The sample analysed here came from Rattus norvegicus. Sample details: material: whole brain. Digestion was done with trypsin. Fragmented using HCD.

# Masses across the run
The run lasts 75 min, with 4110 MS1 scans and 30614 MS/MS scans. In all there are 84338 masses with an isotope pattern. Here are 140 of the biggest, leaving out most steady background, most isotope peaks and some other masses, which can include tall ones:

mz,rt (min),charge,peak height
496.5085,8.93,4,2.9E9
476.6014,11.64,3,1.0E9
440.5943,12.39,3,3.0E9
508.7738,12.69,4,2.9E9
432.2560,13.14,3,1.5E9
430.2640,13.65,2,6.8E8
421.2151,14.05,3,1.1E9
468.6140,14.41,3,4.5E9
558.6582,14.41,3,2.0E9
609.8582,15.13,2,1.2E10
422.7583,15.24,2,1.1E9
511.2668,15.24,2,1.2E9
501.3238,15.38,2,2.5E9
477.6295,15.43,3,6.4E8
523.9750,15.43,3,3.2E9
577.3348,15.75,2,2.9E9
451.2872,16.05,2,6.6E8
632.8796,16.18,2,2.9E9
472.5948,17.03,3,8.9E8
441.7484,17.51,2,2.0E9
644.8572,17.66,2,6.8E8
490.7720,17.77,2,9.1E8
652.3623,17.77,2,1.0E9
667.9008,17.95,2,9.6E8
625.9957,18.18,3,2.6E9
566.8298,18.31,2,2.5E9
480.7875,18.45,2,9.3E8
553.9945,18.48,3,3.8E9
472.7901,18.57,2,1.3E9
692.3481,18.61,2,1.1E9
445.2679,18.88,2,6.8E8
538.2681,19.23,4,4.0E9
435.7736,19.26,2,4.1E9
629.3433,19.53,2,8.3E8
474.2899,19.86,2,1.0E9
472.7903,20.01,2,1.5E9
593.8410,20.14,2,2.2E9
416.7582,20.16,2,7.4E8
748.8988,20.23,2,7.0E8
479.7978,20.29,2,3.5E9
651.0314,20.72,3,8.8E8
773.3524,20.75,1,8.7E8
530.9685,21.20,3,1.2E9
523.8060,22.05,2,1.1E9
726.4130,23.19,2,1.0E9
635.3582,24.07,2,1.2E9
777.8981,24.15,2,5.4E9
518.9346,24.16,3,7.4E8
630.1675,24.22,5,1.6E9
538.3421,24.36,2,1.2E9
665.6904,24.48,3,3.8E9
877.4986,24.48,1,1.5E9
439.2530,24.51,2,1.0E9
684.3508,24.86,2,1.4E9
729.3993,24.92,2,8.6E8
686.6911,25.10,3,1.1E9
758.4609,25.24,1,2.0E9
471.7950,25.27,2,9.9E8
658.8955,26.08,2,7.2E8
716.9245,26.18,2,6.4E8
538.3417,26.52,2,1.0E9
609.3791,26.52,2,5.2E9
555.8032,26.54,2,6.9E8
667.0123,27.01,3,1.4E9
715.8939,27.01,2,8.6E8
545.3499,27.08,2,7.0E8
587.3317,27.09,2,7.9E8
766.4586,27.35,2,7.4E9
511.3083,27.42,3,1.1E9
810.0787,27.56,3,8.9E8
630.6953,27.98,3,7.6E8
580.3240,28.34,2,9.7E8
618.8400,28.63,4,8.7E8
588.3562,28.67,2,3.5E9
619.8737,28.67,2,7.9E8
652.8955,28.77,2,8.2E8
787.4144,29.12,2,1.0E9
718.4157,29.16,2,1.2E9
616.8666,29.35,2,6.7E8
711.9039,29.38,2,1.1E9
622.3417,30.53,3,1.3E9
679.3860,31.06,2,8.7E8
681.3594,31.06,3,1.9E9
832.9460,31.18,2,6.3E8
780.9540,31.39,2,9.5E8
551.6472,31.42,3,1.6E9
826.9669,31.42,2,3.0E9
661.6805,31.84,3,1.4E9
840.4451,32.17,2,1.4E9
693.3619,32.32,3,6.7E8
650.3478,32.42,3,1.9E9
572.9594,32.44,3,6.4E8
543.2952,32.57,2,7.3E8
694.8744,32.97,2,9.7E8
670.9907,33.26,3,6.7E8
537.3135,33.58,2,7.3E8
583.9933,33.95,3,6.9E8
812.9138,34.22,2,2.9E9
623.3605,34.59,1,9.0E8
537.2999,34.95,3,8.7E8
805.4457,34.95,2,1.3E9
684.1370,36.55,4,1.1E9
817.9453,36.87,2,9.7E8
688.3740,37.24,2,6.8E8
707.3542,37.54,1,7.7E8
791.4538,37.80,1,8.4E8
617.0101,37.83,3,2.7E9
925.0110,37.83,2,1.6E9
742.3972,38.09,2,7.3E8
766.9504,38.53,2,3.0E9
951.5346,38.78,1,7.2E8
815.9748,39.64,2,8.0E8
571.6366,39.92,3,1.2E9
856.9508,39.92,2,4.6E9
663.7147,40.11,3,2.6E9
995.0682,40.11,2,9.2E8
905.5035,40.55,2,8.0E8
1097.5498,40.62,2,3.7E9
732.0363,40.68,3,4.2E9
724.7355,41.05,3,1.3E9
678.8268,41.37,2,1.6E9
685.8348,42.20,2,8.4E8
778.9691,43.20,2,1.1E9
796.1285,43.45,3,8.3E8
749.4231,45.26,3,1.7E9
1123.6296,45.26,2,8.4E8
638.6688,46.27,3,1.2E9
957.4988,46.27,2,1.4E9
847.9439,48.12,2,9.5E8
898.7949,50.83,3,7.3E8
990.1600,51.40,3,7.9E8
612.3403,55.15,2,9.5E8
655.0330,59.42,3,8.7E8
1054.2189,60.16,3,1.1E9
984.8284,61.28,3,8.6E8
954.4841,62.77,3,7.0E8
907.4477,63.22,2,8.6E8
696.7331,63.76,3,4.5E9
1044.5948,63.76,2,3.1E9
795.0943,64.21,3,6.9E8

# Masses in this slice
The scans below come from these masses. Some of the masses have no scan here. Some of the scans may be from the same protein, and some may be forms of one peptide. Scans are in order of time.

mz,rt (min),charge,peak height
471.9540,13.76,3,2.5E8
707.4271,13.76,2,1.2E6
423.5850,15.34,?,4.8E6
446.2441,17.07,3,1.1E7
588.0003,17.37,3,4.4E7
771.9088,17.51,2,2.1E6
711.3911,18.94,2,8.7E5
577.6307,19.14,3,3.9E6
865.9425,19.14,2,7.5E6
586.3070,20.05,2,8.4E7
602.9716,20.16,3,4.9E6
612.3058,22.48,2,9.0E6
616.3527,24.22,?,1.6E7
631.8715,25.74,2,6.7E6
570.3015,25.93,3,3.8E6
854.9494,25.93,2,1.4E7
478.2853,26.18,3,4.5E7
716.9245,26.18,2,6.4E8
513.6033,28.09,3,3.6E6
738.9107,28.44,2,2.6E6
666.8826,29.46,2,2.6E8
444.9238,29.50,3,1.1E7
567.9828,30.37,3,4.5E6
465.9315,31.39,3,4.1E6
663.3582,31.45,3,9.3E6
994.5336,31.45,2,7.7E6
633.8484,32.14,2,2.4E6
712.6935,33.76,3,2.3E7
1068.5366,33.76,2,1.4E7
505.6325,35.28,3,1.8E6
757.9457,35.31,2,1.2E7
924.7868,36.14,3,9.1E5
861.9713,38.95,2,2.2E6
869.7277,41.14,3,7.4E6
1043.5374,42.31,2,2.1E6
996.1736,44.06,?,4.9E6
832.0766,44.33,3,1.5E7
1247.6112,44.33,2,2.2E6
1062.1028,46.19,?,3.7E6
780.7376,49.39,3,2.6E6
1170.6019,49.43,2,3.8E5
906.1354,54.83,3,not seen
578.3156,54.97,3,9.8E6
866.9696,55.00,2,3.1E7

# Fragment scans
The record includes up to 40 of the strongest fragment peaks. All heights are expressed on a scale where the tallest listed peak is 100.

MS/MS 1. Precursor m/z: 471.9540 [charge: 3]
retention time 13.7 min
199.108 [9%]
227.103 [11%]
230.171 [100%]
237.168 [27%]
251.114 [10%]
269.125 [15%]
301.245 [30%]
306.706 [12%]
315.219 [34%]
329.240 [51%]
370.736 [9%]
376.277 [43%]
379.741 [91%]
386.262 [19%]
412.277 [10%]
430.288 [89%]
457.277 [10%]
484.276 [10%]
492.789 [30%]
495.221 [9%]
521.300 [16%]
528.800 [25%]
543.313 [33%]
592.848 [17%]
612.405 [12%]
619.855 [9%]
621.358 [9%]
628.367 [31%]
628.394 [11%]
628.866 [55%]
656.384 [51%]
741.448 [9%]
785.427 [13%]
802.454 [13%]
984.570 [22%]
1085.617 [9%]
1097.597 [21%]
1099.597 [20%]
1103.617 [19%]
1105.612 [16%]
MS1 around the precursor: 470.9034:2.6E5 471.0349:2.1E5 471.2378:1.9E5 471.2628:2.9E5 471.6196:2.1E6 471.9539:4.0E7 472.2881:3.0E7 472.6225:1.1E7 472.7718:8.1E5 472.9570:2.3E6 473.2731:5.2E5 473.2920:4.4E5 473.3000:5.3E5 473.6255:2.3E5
Explained peaks: 199.108 internal TP, 227.103 internal PE, 230.171 cleaved tag, 237.168 y2++, 301.245 a1, 306.706 y3-NH3++, 315.219 y3++, 329.240 b1, 370.736 y4-H2O++, 376.277 y1, 379.741 y4++, 412.277 b2-H2O, 430.288 b2, 484.276 y6-NH3++, 492.789 y6++, 543.313 y7++, 612.405 y3-NH3, 656.384 b4, 741.448 y4-NH3, 785.427 b5, 984.570 y6, 1085.617 y7
Best hit: [TMT6plex]-VTPEERPK[TMT6plex], 99%

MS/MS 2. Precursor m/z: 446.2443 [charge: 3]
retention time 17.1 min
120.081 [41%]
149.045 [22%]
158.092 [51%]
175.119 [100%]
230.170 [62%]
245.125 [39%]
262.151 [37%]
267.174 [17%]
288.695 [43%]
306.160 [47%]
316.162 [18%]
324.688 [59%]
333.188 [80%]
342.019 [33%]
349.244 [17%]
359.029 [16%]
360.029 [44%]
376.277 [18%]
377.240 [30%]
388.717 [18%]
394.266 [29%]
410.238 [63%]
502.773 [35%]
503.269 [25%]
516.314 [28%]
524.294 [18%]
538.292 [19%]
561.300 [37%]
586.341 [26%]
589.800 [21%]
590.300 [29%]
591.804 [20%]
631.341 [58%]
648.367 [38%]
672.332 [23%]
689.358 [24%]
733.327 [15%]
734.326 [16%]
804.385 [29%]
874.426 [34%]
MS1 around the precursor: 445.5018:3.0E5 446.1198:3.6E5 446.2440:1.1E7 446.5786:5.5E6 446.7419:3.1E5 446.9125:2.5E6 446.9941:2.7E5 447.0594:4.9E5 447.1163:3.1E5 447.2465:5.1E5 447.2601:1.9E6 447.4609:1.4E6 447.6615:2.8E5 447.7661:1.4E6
Explained peaks: 120.081 imm. F, 158.092 y1-NH3, 175.119 y1, 230.170 cleaved tag, 245.125 y2-NH3, 262.151 y2, 267.174 b2++, 316.162 y3-NH3, 324.688 b3++, 333.188 y3, 349.244 a1, 377.240 b1, 388.717 b4++, 502.773 b6++, 516.314 b2-NH3, 538.292 b7++, 561.300 y5, 631.341 b3-NH3, 648.367 b3, 672.332 y6-NH3, 689.358 y6, 804.385 y7, 874.426 b5-NH3
Best hit: [TMT6plex]-FRDQDLASR, 99%

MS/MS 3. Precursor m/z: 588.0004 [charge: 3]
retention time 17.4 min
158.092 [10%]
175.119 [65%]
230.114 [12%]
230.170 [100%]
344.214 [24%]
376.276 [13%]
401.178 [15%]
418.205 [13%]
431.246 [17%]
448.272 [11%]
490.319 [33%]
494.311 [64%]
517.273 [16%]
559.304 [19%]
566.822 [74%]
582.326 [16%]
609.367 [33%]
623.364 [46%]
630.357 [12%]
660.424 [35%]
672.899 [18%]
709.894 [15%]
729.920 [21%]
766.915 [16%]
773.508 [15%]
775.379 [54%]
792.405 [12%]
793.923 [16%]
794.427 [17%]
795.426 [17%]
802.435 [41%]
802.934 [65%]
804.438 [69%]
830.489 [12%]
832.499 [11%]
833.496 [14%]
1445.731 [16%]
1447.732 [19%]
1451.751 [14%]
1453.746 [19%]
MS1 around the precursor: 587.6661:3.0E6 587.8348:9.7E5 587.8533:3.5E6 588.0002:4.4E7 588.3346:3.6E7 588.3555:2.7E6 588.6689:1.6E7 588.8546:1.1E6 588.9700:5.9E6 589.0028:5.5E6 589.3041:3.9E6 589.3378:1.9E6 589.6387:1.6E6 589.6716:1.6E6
Explained peaks: 158.092 y1-NH3, 175.119 y1, 230.114 internal QT, 230.170 cleaved tag, 344.214 b1, 401.178 y3-NH3, 418.205 y3, 431.246 b2, 494.311 y6++, 517.273 y4, 559.304 b3, 566.822 b6++, 582.326 precursor-NH3+++, 623.364 b7++, 630.357 y5, 672.899 b8++, 709.894 y10++, 729.920 b9++, 775.379 b5
Best hit: [TMT6plex]-NSQTDK[TMT6plex]LVNER, 99%

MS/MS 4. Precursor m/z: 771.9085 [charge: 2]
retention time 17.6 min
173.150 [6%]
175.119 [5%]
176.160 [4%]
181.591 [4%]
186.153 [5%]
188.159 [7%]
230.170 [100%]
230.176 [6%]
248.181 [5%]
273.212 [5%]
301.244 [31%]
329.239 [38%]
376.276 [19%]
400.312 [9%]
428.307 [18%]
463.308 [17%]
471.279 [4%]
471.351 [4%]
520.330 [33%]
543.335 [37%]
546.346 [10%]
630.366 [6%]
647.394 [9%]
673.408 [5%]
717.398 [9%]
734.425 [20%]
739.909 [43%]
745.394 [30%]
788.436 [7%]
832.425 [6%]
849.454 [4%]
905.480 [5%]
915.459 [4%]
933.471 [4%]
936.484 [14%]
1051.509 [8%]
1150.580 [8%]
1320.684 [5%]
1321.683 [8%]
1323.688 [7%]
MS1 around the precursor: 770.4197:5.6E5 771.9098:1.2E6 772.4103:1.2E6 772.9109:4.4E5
Explained peaks: 230.170 cleaved tag, 301.244 a1, 329.239 b1, 376.276 y1, 400.312 a2, 428.307 b2, 463.308 y2, 543.335 b3, 546.346 y3-CH4SO, 630.366 b4, 647.394 y4-CH4SO, 717.398 a5, 734.425 y5-CH4SO, 739.909 precursor-CH4SO++, 745.394 b5, 832.425 b6, 849.454 y6-CH4SO, 905.480 a7, 915.459 b7-H2O, 933.471 b7, 936.484 y7-CH4SO, 1051.509 y8-CH4SO, 1150.580 y9-CH4SO
Best hit: [TMT6plex]-VVDSDSTM[Oxidation]SK[TMT6plex], 99%

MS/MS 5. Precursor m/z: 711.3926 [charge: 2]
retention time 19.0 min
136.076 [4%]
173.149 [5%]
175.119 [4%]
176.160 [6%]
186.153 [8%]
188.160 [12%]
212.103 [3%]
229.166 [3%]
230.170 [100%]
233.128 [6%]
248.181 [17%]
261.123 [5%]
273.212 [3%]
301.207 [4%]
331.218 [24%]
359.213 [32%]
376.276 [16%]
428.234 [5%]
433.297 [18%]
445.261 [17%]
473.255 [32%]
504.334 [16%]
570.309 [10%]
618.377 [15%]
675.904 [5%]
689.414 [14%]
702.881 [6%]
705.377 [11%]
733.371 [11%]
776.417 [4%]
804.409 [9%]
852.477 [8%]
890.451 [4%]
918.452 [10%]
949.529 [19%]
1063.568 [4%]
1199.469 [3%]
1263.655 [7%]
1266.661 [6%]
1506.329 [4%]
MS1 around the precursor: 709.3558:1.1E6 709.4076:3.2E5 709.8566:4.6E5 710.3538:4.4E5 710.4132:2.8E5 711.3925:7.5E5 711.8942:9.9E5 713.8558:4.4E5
Explained peaks: 136.076 imm. Y, 212.103 internal NP, 230.170 cleaved tag, 233.128 internal PY-CO, 261.123 internal PY, 331.218 a1, 359.213 b1, 376.276 y1, 433.297 y2, 445.261 a2, 473.255 b2, 504.334 y3, 570.309 b3, 618.377 y4, 689.414 y5, 702.881 precursor-NH3++, 705.377 a4, 733.371 b4, 776.417 a5, 804.409 b5, 852.477 y6, 890.451 a6, 918.452 b6, 949.529 y7, 1063.568 y8
Best hit: [TMT6plex]-ENPYANAGK[TMT6plex], 99%

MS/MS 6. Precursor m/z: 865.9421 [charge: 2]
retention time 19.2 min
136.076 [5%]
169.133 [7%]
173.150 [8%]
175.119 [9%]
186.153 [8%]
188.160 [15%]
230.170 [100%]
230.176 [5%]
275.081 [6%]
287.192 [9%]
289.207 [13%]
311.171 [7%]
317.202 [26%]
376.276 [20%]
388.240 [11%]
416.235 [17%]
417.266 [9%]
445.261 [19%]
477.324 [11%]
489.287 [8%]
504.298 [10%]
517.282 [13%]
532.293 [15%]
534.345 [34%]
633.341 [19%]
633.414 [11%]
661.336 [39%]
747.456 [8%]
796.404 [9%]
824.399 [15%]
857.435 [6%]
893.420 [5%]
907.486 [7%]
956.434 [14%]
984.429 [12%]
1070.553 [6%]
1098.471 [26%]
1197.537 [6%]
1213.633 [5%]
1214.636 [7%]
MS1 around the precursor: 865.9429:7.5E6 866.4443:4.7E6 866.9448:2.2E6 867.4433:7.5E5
Explained peaks: 136.076 imm. Y, 230.170 cleaved tag, 275.081 internal C[Carbamidomethyl]N, 289.207 a1, 317.202 b1, 376.276 y1, 417.266 a2, 445.261 b2, 477.324 y2, 504.298 a3, 532.293 b3, 534.345 y3, 633.341 a4, 633.414 y4, 661.336 b4, 747.456 y5, 796.404 a5, 824.399 b5, 857.435 precursor-NH3++, 907.486 y6, 956.434 a6, 984.429 b6, 1070.553 y7, 1098.471 b7, 1197.537 b8
Best hit: [TMT6plex]-SQSEYC[Carbamidomethyl]NVGTK[TMT6plex], 99%

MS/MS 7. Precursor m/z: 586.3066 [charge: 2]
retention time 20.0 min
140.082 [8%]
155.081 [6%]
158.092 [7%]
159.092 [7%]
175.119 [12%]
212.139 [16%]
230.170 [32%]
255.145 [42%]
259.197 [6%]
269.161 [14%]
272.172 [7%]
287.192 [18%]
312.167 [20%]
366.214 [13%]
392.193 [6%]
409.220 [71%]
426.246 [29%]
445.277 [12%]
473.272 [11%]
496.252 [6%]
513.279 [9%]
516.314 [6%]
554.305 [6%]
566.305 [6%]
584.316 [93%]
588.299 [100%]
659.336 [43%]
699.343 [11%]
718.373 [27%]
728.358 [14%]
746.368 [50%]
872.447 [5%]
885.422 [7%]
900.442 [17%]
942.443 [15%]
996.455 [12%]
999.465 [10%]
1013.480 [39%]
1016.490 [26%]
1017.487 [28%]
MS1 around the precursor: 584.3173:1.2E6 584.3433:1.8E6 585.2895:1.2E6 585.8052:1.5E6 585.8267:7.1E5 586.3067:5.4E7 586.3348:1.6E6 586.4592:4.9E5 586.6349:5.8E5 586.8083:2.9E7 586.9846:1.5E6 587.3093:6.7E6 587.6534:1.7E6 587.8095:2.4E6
Explained peaks: 155.081 internal PG, 158.092 y1-NH3, 159.092 imm. W, 175.119 y1, 230.170 cleaved tag, 255.145 y2-NH3, 259.197 a1, 272.172 y2, 287.192 b1, 312.167 y3-NH3, 409.220 y4-NH3, 426.246 y4, 445.277 a2, 473.272 b2, 496.252 y5-NH3, 513.279 y5, 566.305 y6-H2O, 584.316 y6, 588.299 b3, 659.336 b4, 699.343 y7, 718.373 a5, 728.358 b5-H2O, 746.368 b5, 872.447 a7, 885.422 y8, 900.442 b7
Best hit: [TMT6plex]-GWDASPGPR, 99%

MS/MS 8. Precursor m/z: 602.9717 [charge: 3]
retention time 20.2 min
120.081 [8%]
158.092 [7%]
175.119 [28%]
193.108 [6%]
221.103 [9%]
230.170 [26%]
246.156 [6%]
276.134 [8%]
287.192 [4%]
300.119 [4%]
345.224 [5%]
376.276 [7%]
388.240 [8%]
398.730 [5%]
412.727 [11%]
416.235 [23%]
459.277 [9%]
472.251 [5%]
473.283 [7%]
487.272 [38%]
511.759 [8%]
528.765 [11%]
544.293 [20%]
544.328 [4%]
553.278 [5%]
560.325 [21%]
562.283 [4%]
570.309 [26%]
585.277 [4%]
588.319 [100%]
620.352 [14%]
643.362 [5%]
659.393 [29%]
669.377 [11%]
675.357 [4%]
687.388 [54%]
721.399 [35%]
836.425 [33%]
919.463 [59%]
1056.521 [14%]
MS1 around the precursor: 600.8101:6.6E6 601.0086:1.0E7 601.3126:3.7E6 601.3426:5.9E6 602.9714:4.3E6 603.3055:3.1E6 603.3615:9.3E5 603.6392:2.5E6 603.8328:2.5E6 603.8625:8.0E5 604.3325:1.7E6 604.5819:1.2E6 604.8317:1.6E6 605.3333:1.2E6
Explained peaks: 120.081 imm. F, 158.092 y1-NH3, 175.119 y1, 230.170 cleaved tag, 246.156 y2, 276.134 internal FQ, 287.192 b1, 345.224 y3, 388.240 a2, 412.727 b6++, 416.235 b2, 459.277 a3, 473.283 y4, 487.272 b3, 560.325 a4, 570.309 b4-H2O, 585.277 b9-H2O++, 588.319 b4, 620.352 y5, 659.393 a5, 669.377 b5-H2O, 687.388 b5, 721.399 y6, 836.425 y7, 919.463 y8-CH4SO, 1056.521 y9-CH4SO
Best hit: [TMT6plex]-GEATVHM[Oxidation]DTFQVAR, 99%

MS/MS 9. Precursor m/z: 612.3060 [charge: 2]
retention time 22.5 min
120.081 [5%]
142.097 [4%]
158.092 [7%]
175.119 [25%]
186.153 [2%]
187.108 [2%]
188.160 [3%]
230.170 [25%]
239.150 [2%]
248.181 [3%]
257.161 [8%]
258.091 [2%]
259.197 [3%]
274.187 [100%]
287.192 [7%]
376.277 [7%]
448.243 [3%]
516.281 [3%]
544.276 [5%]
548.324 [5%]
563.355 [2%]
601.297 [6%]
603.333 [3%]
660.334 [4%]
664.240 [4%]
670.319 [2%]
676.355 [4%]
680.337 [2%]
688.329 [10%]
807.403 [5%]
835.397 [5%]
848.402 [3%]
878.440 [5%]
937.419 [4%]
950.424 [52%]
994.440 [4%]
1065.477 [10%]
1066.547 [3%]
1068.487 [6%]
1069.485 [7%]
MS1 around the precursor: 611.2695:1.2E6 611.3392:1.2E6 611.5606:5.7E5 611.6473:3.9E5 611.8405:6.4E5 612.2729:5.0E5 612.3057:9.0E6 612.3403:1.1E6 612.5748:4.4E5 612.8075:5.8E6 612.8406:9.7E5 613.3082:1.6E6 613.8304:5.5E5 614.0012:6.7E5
Explained peaks: 120.081 imm. F, 158.092 y1-NH3, 175.119 y1, 230.170 cleaved tag, 257.161 y2-NH3, 258.091 internal PC[Carbamidomethyl], 259.197 a1, 274.187 y2, 287.192 b1, 516.281 a3, 544.276 b3, 601.297 b4, 660.334 a5, 664.240 internal PC[Carbamidomethyl]GSFD, 670.319 b5-H2O, 680.337 y6, 688.329 b5, 807.403 a6, 835.397 b6, 937.419 y8, 950.424 b7
Best hit: [TMT6plex]-GPC[Carbamidomethyl]GSFDVR, 99%

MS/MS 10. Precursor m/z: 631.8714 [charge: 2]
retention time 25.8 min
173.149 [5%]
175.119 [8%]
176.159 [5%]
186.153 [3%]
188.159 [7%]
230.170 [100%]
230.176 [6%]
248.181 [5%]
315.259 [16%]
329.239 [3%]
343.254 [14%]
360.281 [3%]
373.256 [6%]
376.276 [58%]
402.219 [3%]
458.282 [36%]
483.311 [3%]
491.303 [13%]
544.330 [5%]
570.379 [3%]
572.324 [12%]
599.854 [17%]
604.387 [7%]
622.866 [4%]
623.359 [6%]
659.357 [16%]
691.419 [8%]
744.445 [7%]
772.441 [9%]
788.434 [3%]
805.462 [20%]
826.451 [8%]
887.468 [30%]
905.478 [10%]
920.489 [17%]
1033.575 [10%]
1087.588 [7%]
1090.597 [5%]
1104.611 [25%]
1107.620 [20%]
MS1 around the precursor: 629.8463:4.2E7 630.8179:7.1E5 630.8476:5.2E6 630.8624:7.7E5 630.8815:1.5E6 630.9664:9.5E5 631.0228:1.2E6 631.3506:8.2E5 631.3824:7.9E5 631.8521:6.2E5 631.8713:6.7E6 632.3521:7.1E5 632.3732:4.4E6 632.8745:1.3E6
Explained peaks: 230.170 cleaved tag, 315.259 a1, 343.254 b1, 376.276 y1, 458.282 b2, 491.303 y2, 544.330 a3, 572.324 b3, 604.387 y3, 622.866 precursor-H2O++, 623.359 precursor-NH3++, 659.357 b4, 691.419 y4, 744.445 a5, 772.441 b5, 788.434 y5-NH3, 805.462 y5, 887.468 b6, 920.489 y6
Best hit: [TMT6plex]-LDNSIDK[TMT6plex], 85% / [TMT6plex]-IDNSLDK[TMT6plex], 10%
Leucine and isoleucine cannot be told apart here.

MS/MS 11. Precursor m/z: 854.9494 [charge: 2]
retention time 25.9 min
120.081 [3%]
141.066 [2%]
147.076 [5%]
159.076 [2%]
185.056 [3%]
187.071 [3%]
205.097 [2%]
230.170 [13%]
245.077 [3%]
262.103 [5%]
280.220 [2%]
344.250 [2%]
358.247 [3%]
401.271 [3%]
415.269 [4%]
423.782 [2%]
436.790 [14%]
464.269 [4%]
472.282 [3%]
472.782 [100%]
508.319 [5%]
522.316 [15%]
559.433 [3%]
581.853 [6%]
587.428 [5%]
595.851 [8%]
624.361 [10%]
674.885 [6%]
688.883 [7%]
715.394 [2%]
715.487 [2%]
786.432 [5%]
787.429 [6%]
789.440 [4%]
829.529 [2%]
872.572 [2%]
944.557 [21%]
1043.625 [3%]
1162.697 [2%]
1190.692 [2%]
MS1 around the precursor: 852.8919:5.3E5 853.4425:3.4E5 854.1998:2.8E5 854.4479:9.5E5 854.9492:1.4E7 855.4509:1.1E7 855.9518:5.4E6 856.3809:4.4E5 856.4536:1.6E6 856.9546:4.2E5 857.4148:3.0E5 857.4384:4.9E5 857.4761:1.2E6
Explained peaks: 120.081 imm. F, 147.076 y1, 230.170 cleaved tag, 245.077 y2-NH3, 262.103 y2, 522.316 b5++, 559.433 a1, 587.428 b1, 595.851 b6++, 624.361 b7++, 688.883 b8++, 715.394 b9-H2O++, 715.487 b2, 829.529 b3, 944.557 b4, 1043.625 b5, 1162.697 a6, 1190.692 b6
Best hit: [TMT6plex]-K[TMT6plex]QNDVFGEADQ, 99%

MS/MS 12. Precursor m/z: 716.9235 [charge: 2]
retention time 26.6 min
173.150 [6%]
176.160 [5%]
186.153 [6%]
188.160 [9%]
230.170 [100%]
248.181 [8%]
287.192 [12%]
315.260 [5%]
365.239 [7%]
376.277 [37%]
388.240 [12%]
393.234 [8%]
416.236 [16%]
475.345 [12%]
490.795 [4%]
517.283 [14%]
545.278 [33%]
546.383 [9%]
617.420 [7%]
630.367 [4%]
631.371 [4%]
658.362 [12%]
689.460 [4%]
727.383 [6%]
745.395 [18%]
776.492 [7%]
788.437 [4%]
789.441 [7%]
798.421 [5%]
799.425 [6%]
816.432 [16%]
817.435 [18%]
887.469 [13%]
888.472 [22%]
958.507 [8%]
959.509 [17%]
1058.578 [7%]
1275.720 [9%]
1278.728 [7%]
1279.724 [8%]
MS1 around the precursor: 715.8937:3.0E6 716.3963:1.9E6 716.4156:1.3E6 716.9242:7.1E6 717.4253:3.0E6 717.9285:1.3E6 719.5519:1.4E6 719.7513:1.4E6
Explained peaks: 230.170 cleaved tag, 287.192 b1, 376.277 y1, 416.236 b2, 475.345 y2, 517.283 a3, 545.278 b3, 546.383 y3, 617.420 y4, 630.367 a4, 658.362 b4, 727.383 b5-H2O, 745.395 b5, 788.437 a6, 798.421 b6-H2O, 816.432 b6, 887.469 b7, 958.507 b8
Best hit: [TMT6plex]-GEELSAAAVK[TMT6plex], 99%

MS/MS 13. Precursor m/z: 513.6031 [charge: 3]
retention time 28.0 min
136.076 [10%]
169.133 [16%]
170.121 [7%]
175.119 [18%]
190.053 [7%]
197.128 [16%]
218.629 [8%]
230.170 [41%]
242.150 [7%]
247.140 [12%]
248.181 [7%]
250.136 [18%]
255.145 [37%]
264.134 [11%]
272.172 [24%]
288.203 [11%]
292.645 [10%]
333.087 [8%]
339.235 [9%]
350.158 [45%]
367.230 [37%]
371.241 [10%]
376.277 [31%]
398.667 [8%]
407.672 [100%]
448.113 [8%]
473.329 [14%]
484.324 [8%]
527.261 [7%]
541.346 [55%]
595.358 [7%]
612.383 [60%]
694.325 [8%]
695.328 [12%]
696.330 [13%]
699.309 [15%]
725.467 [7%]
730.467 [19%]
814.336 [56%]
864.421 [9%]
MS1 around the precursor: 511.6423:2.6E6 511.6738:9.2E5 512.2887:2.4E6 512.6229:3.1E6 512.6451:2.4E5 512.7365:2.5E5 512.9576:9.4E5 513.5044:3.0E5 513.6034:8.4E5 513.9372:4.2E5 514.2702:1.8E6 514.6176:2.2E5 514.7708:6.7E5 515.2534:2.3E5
Explained peaks: 169.133 internal VP-CO, 175.119 y1, 197.128 internal VP, 230.170 cleaved tag, 242.150 internal IAG, 255.145 y2-NH3, 264.134 b2++, 272.172 y2, 292.645 b3++, 333.087 internal C[Carbamidomethyl]GD, 339.235 a1, 350.158 b4++, 367.230 b1, 371.241 y3, 398.667 b5-H2O++, 407.672 b5++, 448.113 internal C[Carbamidomethyl]GDD, 484.324 y4, 527.261 b2, 541.346 y5, 595.358 y6-NH3, 612.383 y6, 699.309 b4, 725.467 y7, 814.336 b5
Best hit: [TMT6plex]-HC[Carbamidomethyl]GDDIAGLVPR, 99%

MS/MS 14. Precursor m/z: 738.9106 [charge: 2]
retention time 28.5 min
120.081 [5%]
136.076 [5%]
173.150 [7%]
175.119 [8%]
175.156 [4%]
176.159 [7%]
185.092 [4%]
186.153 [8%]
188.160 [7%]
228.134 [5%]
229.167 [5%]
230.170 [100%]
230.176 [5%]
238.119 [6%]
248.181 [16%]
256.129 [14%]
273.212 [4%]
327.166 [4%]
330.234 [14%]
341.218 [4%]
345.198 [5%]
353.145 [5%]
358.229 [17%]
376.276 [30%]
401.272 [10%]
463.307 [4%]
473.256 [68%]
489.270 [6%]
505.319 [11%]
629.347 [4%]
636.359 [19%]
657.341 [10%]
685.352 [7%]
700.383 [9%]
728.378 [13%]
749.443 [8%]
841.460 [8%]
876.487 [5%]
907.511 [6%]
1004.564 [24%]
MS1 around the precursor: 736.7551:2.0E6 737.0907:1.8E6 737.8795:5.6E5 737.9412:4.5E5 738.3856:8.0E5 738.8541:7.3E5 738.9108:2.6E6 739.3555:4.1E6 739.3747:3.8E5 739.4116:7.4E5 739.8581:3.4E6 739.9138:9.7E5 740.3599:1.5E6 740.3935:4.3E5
Explained peaks: 185.092 internal PS, 230.170 cleaved tag, 238.119 internal PSA-H2O, 256.129 internal PSA, 330.234 a1, 358.229 b1, 376.276 y1, 473.256 b2, 505.319 y2, 629.347 a4, 636.359 y3, 657.341 b4, 700.383 a5, 728.378 b5, 749.443 y4, 841.460 b6, 907.511 y6, 1004.564 y7
Best hit: [TMT6plex]-QDPSAIMEK[TMT6plex], 99%

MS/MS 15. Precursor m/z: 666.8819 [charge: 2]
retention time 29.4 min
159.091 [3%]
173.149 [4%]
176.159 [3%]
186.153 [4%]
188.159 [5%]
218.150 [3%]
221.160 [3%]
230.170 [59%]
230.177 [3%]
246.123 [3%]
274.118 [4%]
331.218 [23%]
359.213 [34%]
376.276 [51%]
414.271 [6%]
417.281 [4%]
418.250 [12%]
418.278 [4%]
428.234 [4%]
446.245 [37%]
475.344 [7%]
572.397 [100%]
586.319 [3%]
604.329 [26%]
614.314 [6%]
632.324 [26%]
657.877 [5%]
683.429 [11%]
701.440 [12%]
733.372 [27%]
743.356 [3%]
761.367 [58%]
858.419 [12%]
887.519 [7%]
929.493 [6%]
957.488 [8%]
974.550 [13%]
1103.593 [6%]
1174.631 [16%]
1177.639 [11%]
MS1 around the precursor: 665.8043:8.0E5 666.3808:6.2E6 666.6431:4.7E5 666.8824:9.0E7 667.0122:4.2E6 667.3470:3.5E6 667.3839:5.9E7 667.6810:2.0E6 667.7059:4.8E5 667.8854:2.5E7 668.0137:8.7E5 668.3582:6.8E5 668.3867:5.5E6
Explained peaks: 159.091 imm. W, 230.170 cleaved tag, 246.123 internal SW-CO, 274.118 internal SW, 331.218 a1, 359.213 b1, 376.276 y1, 418.250 a2, 428.234 b2-H2O, 446.245 b2, 475.344 y2, 572.397 y3, 604.329 a3, 614.314 b3-H2O, 632.324 b3, 657.877 precursor-H2O++, 683.429 y4-H2O, 701.440 y4, 733.372 a4, 743.356 b4-H2O, 761.367 b4, 858.419 b5, 887.519 y5, 929.493 a6, 957.488 b6, 974.550 y6
Best hit: [TMT6plex]-ESWEPVK[TMT6plex], 99%

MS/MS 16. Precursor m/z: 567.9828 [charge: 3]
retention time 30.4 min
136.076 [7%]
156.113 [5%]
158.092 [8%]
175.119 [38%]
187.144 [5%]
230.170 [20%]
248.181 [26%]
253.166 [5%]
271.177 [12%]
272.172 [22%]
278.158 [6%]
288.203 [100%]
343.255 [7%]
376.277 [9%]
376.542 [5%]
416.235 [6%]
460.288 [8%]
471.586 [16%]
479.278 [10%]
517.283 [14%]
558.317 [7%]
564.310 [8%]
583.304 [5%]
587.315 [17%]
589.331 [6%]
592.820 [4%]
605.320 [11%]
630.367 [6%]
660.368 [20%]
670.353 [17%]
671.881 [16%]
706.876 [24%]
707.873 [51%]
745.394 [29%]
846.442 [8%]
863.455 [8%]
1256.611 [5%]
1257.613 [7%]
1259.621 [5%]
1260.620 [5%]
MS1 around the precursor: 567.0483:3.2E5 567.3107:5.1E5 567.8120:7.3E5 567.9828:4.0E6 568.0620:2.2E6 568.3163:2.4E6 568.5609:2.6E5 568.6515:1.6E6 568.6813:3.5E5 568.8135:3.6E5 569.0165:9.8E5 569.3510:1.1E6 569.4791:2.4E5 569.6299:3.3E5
Explained peaks: 158.092 y1-NH3, 175.119 y1, 230.170 cleaved tag, 271.177 y2-NH3, 288.203 y2, 416.235 b2, 479.278 y8++, 517.283 b3, 558.317 b8++, 587.315 y5, 630.367 b4, 707.873 b11++, 745.394 b5, 846.442 b6
Best hit: [TMT6plex]-GETLDTLRPSDLR, 99%

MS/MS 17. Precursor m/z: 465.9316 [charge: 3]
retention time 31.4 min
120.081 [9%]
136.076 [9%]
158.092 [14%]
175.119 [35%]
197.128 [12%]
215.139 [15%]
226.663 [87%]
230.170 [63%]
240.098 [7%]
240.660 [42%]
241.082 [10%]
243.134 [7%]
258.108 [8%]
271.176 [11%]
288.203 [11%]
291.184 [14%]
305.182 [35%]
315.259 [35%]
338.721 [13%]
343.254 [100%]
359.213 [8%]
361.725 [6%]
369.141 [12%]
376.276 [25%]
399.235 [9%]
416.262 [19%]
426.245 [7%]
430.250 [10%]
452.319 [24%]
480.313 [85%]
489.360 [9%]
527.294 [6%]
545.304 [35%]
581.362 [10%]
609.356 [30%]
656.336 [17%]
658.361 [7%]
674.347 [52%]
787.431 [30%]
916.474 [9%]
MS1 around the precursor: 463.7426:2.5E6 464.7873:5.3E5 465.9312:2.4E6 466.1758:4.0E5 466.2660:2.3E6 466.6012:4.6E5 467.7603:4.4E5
Explained peaks: 158.092 y1-NH3, 175.119 y1, 215.139 internal EL-CO, 230.170 cleaved tag, 240.098 internal EQ-H2O, 240.660 b2++, 243.134 internal EL, 258.108 internal EQ, 271.176 y2-NH3, 288.203 y2, 305.182 b3++, 315.259 a1, 343.254 b1, 361.725 b4++, 399.235 y3-NH3, 416.262 y3, 426.245 b5++, 452.319 a2, 480.313 b2, 527.294 y4-H2O, 545.304 y4, 581.362 a3, 609.356 b3, 656.336 y5-H2O, 674.347 y5, 787.431 y6, 916.474 y7
Best hit: [TMT6plex]-LHELEEQLR, 99%

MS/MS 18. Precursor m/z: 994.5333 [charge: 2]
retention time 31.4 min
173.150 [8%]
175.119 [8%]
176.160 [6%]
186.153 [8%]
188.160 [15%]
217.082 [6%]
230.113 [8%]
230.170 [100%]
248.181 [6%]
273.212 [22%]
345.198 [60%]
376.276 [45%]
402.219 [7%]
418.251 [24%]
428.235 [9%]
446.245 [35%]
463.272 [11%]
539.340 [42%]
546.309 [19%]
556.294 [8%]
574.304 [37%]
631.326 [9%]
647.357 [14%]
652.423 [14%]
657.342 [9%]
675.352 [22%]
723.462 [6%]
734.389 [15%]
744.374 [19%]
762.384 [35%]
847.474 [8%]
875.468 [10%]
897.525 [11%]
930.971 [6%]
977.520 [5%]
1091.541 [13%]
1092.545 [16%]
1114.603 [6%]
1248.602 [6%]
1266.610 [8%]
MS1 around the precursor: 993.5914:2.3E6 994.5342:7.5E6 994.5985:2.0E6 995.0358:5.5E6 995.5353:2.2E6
Explained peaks: 217.082 internal TD, 230.113 internal TQ, 230.170 cleaved tag, 345.198 b1, 376.276 y1, 418.251 a2, 428.235 b2-H2O, 446.245 b2, 539.340 y2, 546.309 a3, 556.294 b3-H2O, 574.304 b3, 647.357 a4, 652.423 y3, 657.342 b4-H2O, 675.352 b4, 723.462 y4, 734.389 a5, 744.374 b5-H2O, 762.384 b5, 847.474 a6, 875.468 b6, 897.525 y6, 1091.541 b8, 1092.545 b8 isotope
Best hit: [TMT6plex]-DTQTSITDSSAIYK[TMT6plex], 99%

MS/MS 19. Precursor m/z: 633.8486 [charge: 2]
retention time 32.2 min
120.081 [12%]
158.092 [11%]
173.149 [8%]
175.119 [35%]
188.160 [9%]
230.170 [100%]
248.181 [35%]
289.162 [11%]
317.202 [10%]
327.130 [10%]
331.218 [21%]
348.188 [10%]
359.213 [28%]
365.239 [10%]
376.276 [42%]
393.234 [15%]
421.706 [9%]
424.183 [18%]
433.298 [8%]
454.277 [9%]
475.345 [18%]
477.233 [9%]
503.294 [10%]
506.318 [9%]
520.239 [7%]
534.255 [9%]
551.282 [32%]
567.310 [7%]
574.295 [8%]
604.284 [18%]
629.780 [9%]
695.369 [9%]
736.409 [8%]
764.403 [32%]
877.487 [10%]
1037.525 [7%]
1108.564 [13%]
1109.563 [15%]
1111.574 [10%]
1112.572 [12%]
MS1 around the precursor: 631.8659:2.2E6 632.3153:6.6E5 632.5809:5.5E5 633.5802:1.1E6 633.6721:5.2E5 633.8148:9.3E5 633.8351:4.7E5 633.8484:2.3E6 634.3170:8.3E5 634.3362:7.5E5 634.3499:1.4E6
Explained peaks: 158.092 y1-NH3, 175.119 y1, 230.170 cleaved tag, 365.239 a1, 393.234 b1, 503.294 y4, 506.318 b2, 736.409 a4, 764.403 b4, 877.487 b5
Best hit: [TMT6plex]-YLEELSQR, 98%

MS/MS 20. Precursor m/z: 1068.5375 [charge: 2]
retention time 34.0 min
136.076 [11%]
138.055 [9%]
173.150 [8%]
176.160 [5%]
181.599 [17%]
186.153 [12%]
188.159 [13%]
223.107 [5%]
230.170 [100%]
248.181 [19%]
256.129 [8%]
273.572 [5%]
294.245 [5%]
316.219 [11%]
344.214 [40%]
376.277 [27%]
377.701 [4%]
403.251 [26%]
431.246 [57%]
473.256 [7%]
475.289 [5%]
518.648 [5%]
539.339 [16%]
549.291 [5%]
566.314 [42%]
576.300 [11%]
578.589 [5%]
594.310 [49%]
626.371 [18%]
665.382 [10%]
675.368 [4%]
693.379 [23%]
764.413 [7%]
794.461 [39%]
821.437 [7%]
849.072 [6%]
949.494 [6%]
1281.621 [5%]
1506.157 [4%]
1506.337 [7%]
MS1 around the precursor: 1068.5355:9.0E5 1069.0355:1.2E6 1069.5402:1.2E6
Explained peaks: 136.076 imm. Y, 230.170 cleaved tag, 256.129 internal PAS, 316.219 a1, 344.214 b1, 376.277 y1, 403.251 a2, 431.246 b2, 539.339 y2, 566.314 a3, 576.300 b3-H2O, 594.310 b3, 626.371 y3, 665.382 a4, 675.368 b4-H2O, 693.379 b4, 764.413 b5, 794.461 y5, 821.437 b6, 949.494 b7
Best hit: [TMT6plex]-NSYVAGQYDDPASYK[TMT6plex], 99%

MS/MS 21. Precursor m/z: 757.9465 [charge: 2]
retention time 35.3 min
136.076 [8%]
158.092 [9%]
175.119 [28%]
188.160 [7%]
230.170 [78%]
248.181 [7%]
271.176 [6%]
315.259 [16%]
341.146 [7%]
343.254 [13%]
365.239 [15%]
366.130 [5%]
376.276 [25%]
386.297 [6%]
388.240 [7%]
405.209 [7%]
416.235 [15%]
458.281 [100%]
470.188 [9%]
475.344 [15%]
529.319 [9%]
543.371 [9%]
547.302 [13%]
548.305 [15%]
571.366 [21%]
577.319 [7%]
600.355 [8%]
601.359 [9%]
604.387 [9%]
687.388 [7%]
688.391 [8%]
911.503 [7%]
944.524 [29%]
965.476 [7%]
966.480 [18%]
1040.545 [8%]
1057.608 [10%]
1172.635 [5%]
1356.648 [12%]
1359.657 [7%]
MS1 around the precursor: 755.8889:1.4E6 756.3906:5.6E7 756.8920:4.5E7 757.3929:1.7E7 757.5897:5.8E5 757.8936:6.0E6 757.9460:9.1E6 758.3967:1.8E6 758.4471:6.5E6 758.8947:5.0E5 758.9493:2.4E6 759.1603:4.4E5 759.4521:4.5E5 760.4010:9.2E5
Explained peaks: 230.170 cleaved tag, 315.259 a1, 341.146 internal PNE, 343.254 b1, 376.276 y1, 458.281 b2, 470.188 internal PNEE, 475.344 y2, 543.371 a3, 571.366 b3, 604.387 y3, 911.503 b6, 944.524 y6, 1040.545 b7, 1057.608 y7, 1172.635 y8
Best hit: [TMT6plex]-IDLPNEEVK[TMT6plex], 99%
Probably co-isolated: [TMT6plex]-GELASYDMQLR, charge 2, m/z 756.39; its peaks: 175.119 y1, 416.235 b2, 529.319 b3, 547.302 y4, 600.355 b4, 687.388 b5, 965.476 b7

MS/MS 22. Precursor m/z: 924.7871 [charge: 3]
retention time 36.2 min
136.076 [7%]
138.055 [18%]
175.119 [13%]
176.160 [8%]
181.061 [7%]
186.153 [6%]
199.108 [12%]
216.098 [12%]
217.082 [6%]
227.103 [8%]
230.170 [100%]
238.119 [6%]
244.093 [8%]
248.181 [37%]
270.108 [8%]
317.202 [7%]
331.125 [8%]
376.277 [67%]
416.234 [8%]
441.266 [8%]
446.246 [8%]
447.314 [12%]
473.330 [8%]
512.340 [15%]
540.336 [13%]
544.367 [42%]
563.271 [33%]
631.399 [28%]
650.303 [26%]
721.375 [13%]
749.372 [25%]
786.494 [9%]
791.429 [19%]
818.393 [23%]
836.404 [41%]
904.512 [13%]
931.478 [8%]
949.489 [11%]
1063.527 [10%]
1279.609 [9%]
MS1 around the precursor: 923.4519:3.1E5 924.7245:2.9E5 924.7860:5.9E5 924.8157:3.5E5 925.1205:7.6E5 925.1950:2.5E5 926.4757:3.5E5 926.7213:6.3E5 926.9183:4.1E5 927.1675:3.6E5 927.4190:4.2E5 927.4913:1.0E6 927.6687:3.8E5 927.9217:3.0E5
Explained peaks: 216.098 internal NT, 217.082 internal TD, 230.170 cleaved tag, 244.093 internal QD, 331.125 internal NTD, 376.277 y1, 447.314 y2, 544.367 y3, 563.271 b3, 631.399 y4, 650.303 b4, 721.375 a5, 749.372 b5, 791.429 y5, 818.393 b6-H2O, 836.404 b6, 904.512 y6, 931.478 b7-H2O, 949.489 b7, 1063.527 b8, 1279.609 b10
Best hit: [TMT6plex]-MSDSVSLNTDSSQDTALC[Carbamidomethyl]SPAK[TMT6plex], 99%

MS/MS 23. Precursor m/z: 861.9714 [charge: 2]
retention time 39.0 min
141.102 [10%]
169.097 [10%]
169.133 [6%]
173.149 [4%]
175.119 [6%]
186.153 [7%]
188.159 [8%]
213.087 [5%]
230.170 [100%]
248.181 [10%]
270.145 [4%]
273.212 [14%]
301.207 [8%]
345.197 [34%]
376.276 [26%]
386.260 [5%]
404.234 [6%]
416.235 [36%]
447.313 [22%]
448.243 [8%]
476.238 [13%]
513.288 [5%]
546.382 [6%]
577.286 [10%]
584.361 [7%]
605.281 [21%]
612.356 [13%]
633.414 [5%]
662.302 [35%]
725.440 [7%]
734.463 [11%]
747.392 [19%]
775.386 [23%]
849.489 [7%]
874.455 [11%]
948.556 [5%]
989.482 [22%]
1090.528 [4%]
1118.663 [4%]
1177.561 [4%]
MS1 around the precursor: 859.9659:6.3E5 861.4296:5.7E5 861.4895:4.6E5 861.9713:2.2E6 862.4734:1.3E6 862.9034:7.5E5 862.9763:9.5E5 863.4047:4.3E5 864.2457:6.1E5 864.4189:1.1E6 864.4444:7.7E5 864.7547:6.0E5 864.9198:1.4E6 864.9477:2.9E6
Explained peaks: 230.170 cleaved tag, 345.197 b1, 376.276 y1, 447.313 y2, 448.243 a2, 476.238 b2, 546.382 y3, 577.286 a3, 605.281 b3, 633.414 y4, 662.302 b4, 734.463 y5, 747.392 a5, 775.386 b5, 849.489 y6, 874.455 b6, 948.556 y7, 989.482 b7, 1090.528 b8, 1118.663 y9, 1177.561 b9
Best hit: [TMT6plex]-DMEGLVDTSVAK[TMT6plex], 99%

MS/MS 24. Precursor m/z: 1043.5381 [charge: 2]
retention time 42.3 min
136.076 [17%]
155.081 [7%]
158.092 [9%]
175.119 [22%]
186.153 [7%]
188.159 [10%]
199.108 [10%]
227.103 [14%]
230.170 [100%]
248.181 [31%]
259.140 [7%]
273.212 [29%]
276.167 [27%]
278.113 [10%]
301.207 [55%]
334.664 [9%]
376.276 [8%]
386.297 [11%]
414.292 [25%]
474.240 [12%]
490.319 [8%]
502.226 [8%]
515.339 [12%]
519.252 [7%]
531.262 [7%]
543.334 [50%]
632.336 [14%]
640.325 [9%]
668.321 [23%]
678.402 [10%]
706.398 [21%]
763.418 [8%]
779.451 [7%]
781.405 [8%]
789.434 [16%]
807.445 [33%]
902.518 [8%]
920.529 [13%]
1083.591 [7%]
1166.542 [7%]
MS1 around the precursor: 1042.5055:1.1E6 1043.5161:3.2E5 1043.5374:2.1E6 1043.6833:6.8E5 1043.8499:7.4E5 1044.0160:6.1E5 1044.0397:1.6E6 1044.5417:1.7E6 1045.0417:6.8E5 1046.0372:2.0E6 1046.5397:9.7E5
Explained peaks: 136.076 imm. Y, 158.092 y1-NH3, 175.119 y1, 230.170 cleaved tag, 259.140 y2-NH3, 273.212 a1, 276.167 y2, 278.113 internal YN, 301.207 b1, 386.297 a2, 414.292 b2, 502.226 y4-NH3, 515.339 a3, 519.252 y4, 543.334 b3, 632.336 y5, 678.402 a4, 706.398 b4, 779.451 a5, 789.434 b5-H2O, 807.445 b5, 902.518 b6-H2O, 920.529 b6, 1083.591 b7, 1166.542 y9
Best hit: [TMT6plex]-ALEYTIYNQELNETR, 99%

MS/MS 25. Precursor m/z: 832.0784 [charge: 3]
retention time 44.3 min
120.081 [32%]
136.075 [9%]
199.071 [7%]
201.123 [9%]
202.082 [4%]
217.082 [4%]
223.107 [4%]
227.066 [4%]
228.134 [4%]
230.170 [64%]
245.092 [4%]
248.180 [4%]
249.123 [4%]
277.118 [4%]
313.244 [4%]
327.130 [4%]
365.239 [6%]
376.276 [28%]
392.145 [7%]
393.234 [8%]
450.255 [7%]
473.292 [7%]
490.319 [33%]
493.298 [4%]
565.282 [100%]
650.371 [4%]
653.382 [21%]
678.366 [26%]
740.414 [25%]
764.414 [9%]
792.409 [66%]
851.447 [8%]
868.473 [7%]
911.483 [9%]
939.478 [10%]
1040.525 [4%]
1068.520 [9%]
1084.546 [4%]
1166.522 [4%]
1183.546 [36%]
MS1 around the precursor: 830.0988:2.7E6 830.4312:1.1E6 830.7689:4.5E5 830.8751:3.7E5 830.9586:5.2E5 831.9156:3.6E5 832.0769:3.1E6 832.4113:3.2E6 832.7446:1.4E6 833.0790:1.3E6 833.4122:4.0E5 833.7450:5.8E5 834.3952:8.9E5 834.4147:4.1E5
Explained peaks: 120.081 imm. F, 136.075 imm. Y, 199.071 internal SE-H2O, 202.082 internal NS, 217.082 internal SE, 228.134 internal IN, 230.170 cleaved tag, 249.123 internal FE-CO, 277.118 internal FE, 365.239 a1, 376.276 y1, 392.145 internal FED, 393.234 b1, 450.255 b2, 473.292 y2-NH3, 490.319 y2, 565.282 b3, 650.371 a4, 653.382 y3, 678.366 b4, 740.414 y4, 764.414 a5, 792.409 b5, 851.447 y5-NH3, 868.473 y5, 911.483 a6, 939.478 b6, 1040.525 a7, 1068.520 b7, 1084.546 y7, 1166.522 b8-NH3, 1183.546 b8
Best hit: [TMT6plex]-YGDINFEDLNSEQSYNK[TMT6plex], 99%

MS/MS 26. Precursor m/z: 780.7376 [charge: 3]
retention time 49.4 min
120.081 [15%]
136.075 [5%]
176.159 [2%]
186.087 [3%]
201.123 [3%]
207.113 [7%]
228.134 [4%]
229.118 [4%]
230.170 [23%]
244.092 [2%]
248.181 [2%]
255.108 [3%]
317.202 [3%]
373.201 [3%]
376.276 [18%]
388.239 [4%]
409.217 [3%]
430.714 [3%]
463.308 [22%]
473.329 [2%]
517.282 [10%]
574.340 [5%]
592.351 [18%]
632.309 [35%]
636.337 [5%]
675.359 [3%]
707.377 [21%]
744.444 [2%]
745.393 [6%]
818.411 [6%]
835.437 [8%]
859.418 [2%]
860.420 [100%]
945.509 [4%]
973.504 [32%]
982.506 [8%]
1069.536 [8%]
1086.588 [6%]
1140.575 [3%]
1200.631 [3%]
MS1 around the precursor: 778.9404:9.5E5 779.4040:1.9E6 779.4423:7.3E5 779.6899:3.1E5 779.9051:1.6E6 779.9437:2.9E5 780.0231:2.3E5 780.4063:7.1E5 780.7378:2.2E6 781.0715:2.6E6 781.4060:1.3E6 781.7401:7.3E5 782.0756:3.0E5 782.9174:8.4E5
Explained peaks: 120.081 imm. F, 186.087 internal NA, 201.123 internal DL-CO, 228.134 internal LN, 229.118 internal DL, 230.170 cleaved tag, 244.092 internal QD, 317.202 b1, 376.276 y1, 388.239 b2, 409.217 y5-H2O++, 463.308 y2, 517.282 b3, 574.340 y3-H2O, 592.351 y3, 632.309 b4, 707.377 y4, 745.393 b5, 818.411 y5-NH3, 835.437 y5, 860.420 b6, 945.509 a7, 973.504 b7, 982.506 y6, 1069.536 y7, 1086.588 b8, 1140.575 y8, 1200.631 b9
Best hit: [TMT6plex]-SAEDLDLLNASFQDESK[TMT6plex], 99%

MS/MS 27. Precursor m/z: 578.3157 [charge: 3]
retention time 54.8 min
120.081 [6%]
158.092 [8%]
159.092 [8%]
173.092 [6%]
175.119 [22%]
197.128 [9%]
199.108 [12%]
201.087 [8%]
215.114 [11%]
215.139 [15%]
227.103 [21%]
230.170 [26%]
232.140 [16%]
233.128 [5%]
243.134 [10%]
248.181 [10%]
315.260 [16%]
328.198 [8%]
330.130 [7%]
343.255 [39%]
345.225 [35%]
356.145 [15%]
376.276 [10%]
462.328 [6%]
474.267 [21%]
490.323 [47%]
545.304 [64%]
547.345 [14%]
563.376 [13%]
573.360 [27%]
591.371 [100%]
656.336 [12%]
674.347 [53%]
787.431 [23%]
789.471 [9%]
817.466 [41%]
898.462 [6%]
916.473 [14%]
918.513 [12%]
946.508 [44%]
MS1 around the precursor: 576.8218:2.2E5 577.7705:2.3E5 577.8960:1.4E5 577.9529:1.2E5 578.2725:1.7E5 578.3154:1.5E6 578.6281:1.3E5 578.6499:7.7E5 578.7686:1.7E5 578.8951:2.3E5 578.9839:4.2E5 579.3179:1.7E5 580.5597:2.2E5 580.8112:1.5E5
Explained peaks: 120.081 imm. F, 158.092 y1-NH3, 173.092 internal EA-CO, 175.119 y1, 199.108 internal TP, 201.087 internal EA, 215.114 y2-NH3, 215.139 internal EL-CO, 227.103 internal PE, 230.170 cleaved tag, 232.140 y2, 243.134 internal EL, 315.260 a1, 328.198 y3-NH3, 330.130 internal EAE, 343.255 b1, 345.225 y3, 356.145 internal PEE, 462.328 a2, 474.267 y4, 490.323 b2, 545.304 y5, 563.376 a3, 573.360 b3-H2O, 591.371 b3, 656.336 y6-H2O, 674.347 y6, 787.431 y7, 789.471 a5, 817.466 b5, 898.462 y8-H2O, 916.473 y8, 918.513 a6, 946.508 b6
Best hit: [TMT6plex]-IFTPEELEAEIGR, 99%

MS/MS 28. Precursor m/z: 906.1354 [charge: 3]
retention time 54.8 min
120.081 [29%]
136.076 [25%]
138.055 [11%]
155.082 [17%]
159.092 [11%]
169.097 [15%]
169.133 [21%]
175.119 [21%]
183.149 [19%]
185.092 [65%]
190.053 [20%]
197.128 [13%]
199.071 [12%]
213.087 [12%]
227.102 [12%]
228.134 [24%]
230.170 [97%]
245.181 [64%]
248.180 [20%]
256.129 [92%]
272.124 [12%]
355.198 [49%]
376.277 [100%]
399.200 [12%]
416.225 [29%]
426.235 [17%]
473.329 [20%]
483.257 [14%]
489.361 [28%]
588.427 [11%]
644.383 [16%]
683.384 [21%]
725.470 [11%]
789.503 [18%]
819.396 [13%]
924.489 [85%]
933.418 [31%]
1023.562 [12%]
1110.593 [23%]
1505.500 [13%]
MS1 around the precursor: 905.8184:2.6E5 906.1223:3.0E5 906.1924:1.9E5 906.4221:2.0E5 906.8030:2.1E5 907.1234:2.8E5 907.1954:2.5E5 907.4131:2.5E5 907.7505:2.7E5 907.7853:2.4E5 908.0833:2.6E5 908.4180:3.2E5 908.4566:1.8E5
Explained peaks: 155.082 internal GP, 169.133 internal VP-CO, 175.119 y1, 185.092 b2, 197.128 internal VP, 228.134 a3, 256.129 b3, 272.124 internal EAA, 355.198 b4, 399.200 y4-NH3, 416.225 y4, 426.235 b5, 483.257 b6, 683.384 y7, 924.489 y10, 1023.562 y11, 1110.593 y12
Best hit: [Acetyl]-AAAVAGPLAAGGEEAAASVSVPGSPGLPGSR, 90%

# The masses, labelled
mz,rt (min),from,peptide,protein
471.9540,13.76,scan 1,[TMT6plex]-VTPEERPK[TMT6plex],G6pdx
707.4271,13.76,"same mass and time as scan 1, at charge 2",[TMT6plex]-VTPEERPK[TMT6plex],G6pdx
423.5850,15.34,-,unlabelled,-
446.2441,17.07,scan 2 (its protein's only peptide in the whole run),[TMT6plex]-FRDQDLASR,Luc7l2 (rests on one peptide)
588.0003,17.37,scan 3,[TMT6plex]-NSQTDK[TMT6plex]LVNER,Atp1a2
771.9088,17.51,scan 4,[TMT6plex]-VVDSDSTM[Oxidation]SK[TMT6plex],Aplp2
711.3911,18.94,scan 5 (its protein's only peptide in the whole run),[TMT6plex]-ENPYANAGK[TMT6plex],Slu7 (rests on one peptide)
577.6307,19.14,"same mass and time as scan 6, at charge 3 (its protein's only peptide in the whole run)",[TMT6plex]-SQSEYC[Carbamidomethyl]NVGTK[TMT6plex],Wdfy3 (rests on one peptide)
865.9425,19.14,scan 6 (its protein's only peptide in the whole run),[TMT6plex]-SQSEYC[Carbamidomethyl]NVGTK[TMT6plex],Wdfy3 (rests on one peptide)
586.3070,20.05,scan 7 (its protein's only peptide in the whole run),[TMT6plex]-GWDASPGPR,Prrt3 (rests on one peptide)
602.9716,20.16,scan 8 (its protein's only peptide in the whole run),[TMT6plex]-GEATVHM[Oxidation]DTFQVAR,Pid1 (rests on one peptide)
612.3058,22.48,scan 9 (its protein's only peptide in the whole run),[TMT6plex]-GPC[Carbamidomethyl]GSFDVR,Dhx30 (rests on one peptide)
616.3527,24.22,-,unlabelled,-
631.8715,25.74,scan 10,[TMT6plex]-LDNSIDK[TMT6plex],Smc3 (or a close relative)
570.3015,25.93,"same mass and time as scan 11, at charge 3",[TMT6plex]-K[TMT6plex]QNDVFGEADQ,Gdi1
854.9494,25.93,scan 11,[TMT6plex]-K[TMT6plex]QNDVFGEADQ,Gdi1
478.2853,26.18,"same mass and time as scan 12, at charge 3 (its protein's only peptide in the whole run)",[TMT6plex]-GEELSAAAVK[TMT6plex],Ldlrap1 (rests on one peptide)
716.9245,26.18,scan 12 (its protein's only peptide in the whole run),[TMT6plex]-GEELSAAAVK[TMT6plex],Ldlrap1 (rests on one peptide)
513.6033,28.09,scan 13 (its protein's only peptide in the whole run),[TMT6plex]-HC[Carbamidomethyl]GDDIAGLVPR,Upf2 (rests on one peptide)
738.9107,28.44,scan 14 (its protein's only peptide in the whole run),[TMT6plex]-QDPSAIMEK[TMT6plex],Tnfrsf21 (rests on one peptide)
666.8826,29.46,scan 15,[TMT6plex]-ESWEPVK[TMT6plex],a variant or close relative of Cadps
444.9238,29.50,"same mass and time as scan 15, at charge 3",[TMT6plex]-ESWEPVK[TMT6plex],a variant or close relative of Cadps
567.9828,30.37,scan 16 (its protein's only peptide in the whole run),[TMT6plex]-GETLDTLRPSDLR,Chadl (rests on one peptide)
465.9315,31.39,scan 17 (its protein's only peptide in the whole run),[TMT6plex]-LHELEEQLR,Ccdc120 (rests on one peptide)
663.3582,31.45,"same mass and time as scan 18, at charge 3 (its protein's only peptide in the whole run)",[TMT6plex]-DTQTSITDSSAIYK[TMT6plex],Signal recognition particle receptor subunit beta (Q7TP24) (rests on one peptide)
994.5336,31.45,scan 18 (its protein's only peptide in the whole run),[TMT6plex]-DTQTSITDSSAIYK[TMT6plex],Signal recognition particle receptor subunit beta (Q7TP24) (rests on one peptide)
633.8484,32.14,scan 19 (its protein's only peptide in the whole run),[TMT6plex]-YLEELSQR,Suco (rests on one peptide)
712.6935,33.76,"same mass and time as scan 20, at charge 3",[TMT6plex]-NSYVAGQYDDPASYK[TMT6plex],G6pdx
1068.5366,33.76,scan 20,[TMT6plex]-NSYVAGQYDDPASYK[TMT6plex],G6pdx
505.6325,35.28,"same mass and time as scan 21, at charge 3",[TMT6plex]-IDLPNEEVK[TMT6plex],Synj1
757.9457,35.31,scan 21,[TMT6plex]-IDLPNEEVK[TMT6plex],Synj1
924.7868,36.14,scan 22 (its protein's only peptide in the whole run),[TMT6plex]-MSDSVSLNTDSSQDTALC[Carbamidomethyl]SPAK[TMT6plex],Erbin (rests on one peptide)
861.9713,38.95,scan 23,[TMT6plex]-DMEGLVDTSVAK[TMT6plex],Tsc2
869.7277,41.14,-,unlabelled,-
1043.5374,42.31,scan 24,[TMT6plex]-ALEYTIYNQELNETR,Smc3
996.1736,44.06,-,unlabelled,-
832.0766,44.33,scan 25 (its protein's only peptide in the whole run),[TMT6plex]-YGDINFEDLNSEQSYNK[TMT6plex],Rdh14 (rests on one peptide)
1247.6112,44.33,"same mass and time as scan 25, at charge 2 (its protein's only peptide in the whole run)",[TMT6plex]-YGDINFEDLNSEQSYNK[TMT6plex],Rdh14 (rests on one peptide)
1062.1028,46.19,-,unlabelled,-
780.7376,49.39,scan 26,[TMT6plex]-SAEDLDLLNASFQDESK[TMT6plex],Synj1
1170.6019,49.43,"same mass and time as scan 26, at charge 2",[TMT6plex]-SAEDLDLLNASFQDESK[TMT6plex],Synj1
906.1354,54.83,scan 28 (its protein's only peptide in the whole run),[Acetyl]-AAAVAGPLAAGGEEAAASVSVPGSPGLPGSR,Sap25 (rests on one peptide)
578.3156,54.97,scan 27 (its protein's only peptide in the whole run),[TMT6plex]-IFTPEELEAEIGR,Hspa13 (rests on one peptide)
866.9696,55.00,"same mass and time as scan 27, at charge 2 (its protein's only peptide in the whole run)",[TMT6plex]-IFTPEELEAEIGR,Hspa13 (rests on one peptide)

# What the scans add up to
- Scans 1 and 20: 2 peptides of Glucose-6-phosphate 1-dehydrogenase (G6pdx, P05370). These scans cover residues 90-97 and 105-119 of its 515 residues.
- Scans 10 and 24: 2 peptides of Structural maintenance of chromosomes protein (Smc3, F1LQB2). These scans cover residues 220-234 and 890-896 of its 1224 residues. 1 of the peptides could also come from a close relative.
- Scans 21 and 26: 2 peptides of Synaptojanin-1 (Synj1, Q62910). These scans cover residues 735-743 and 820-836 of its 1574 residues.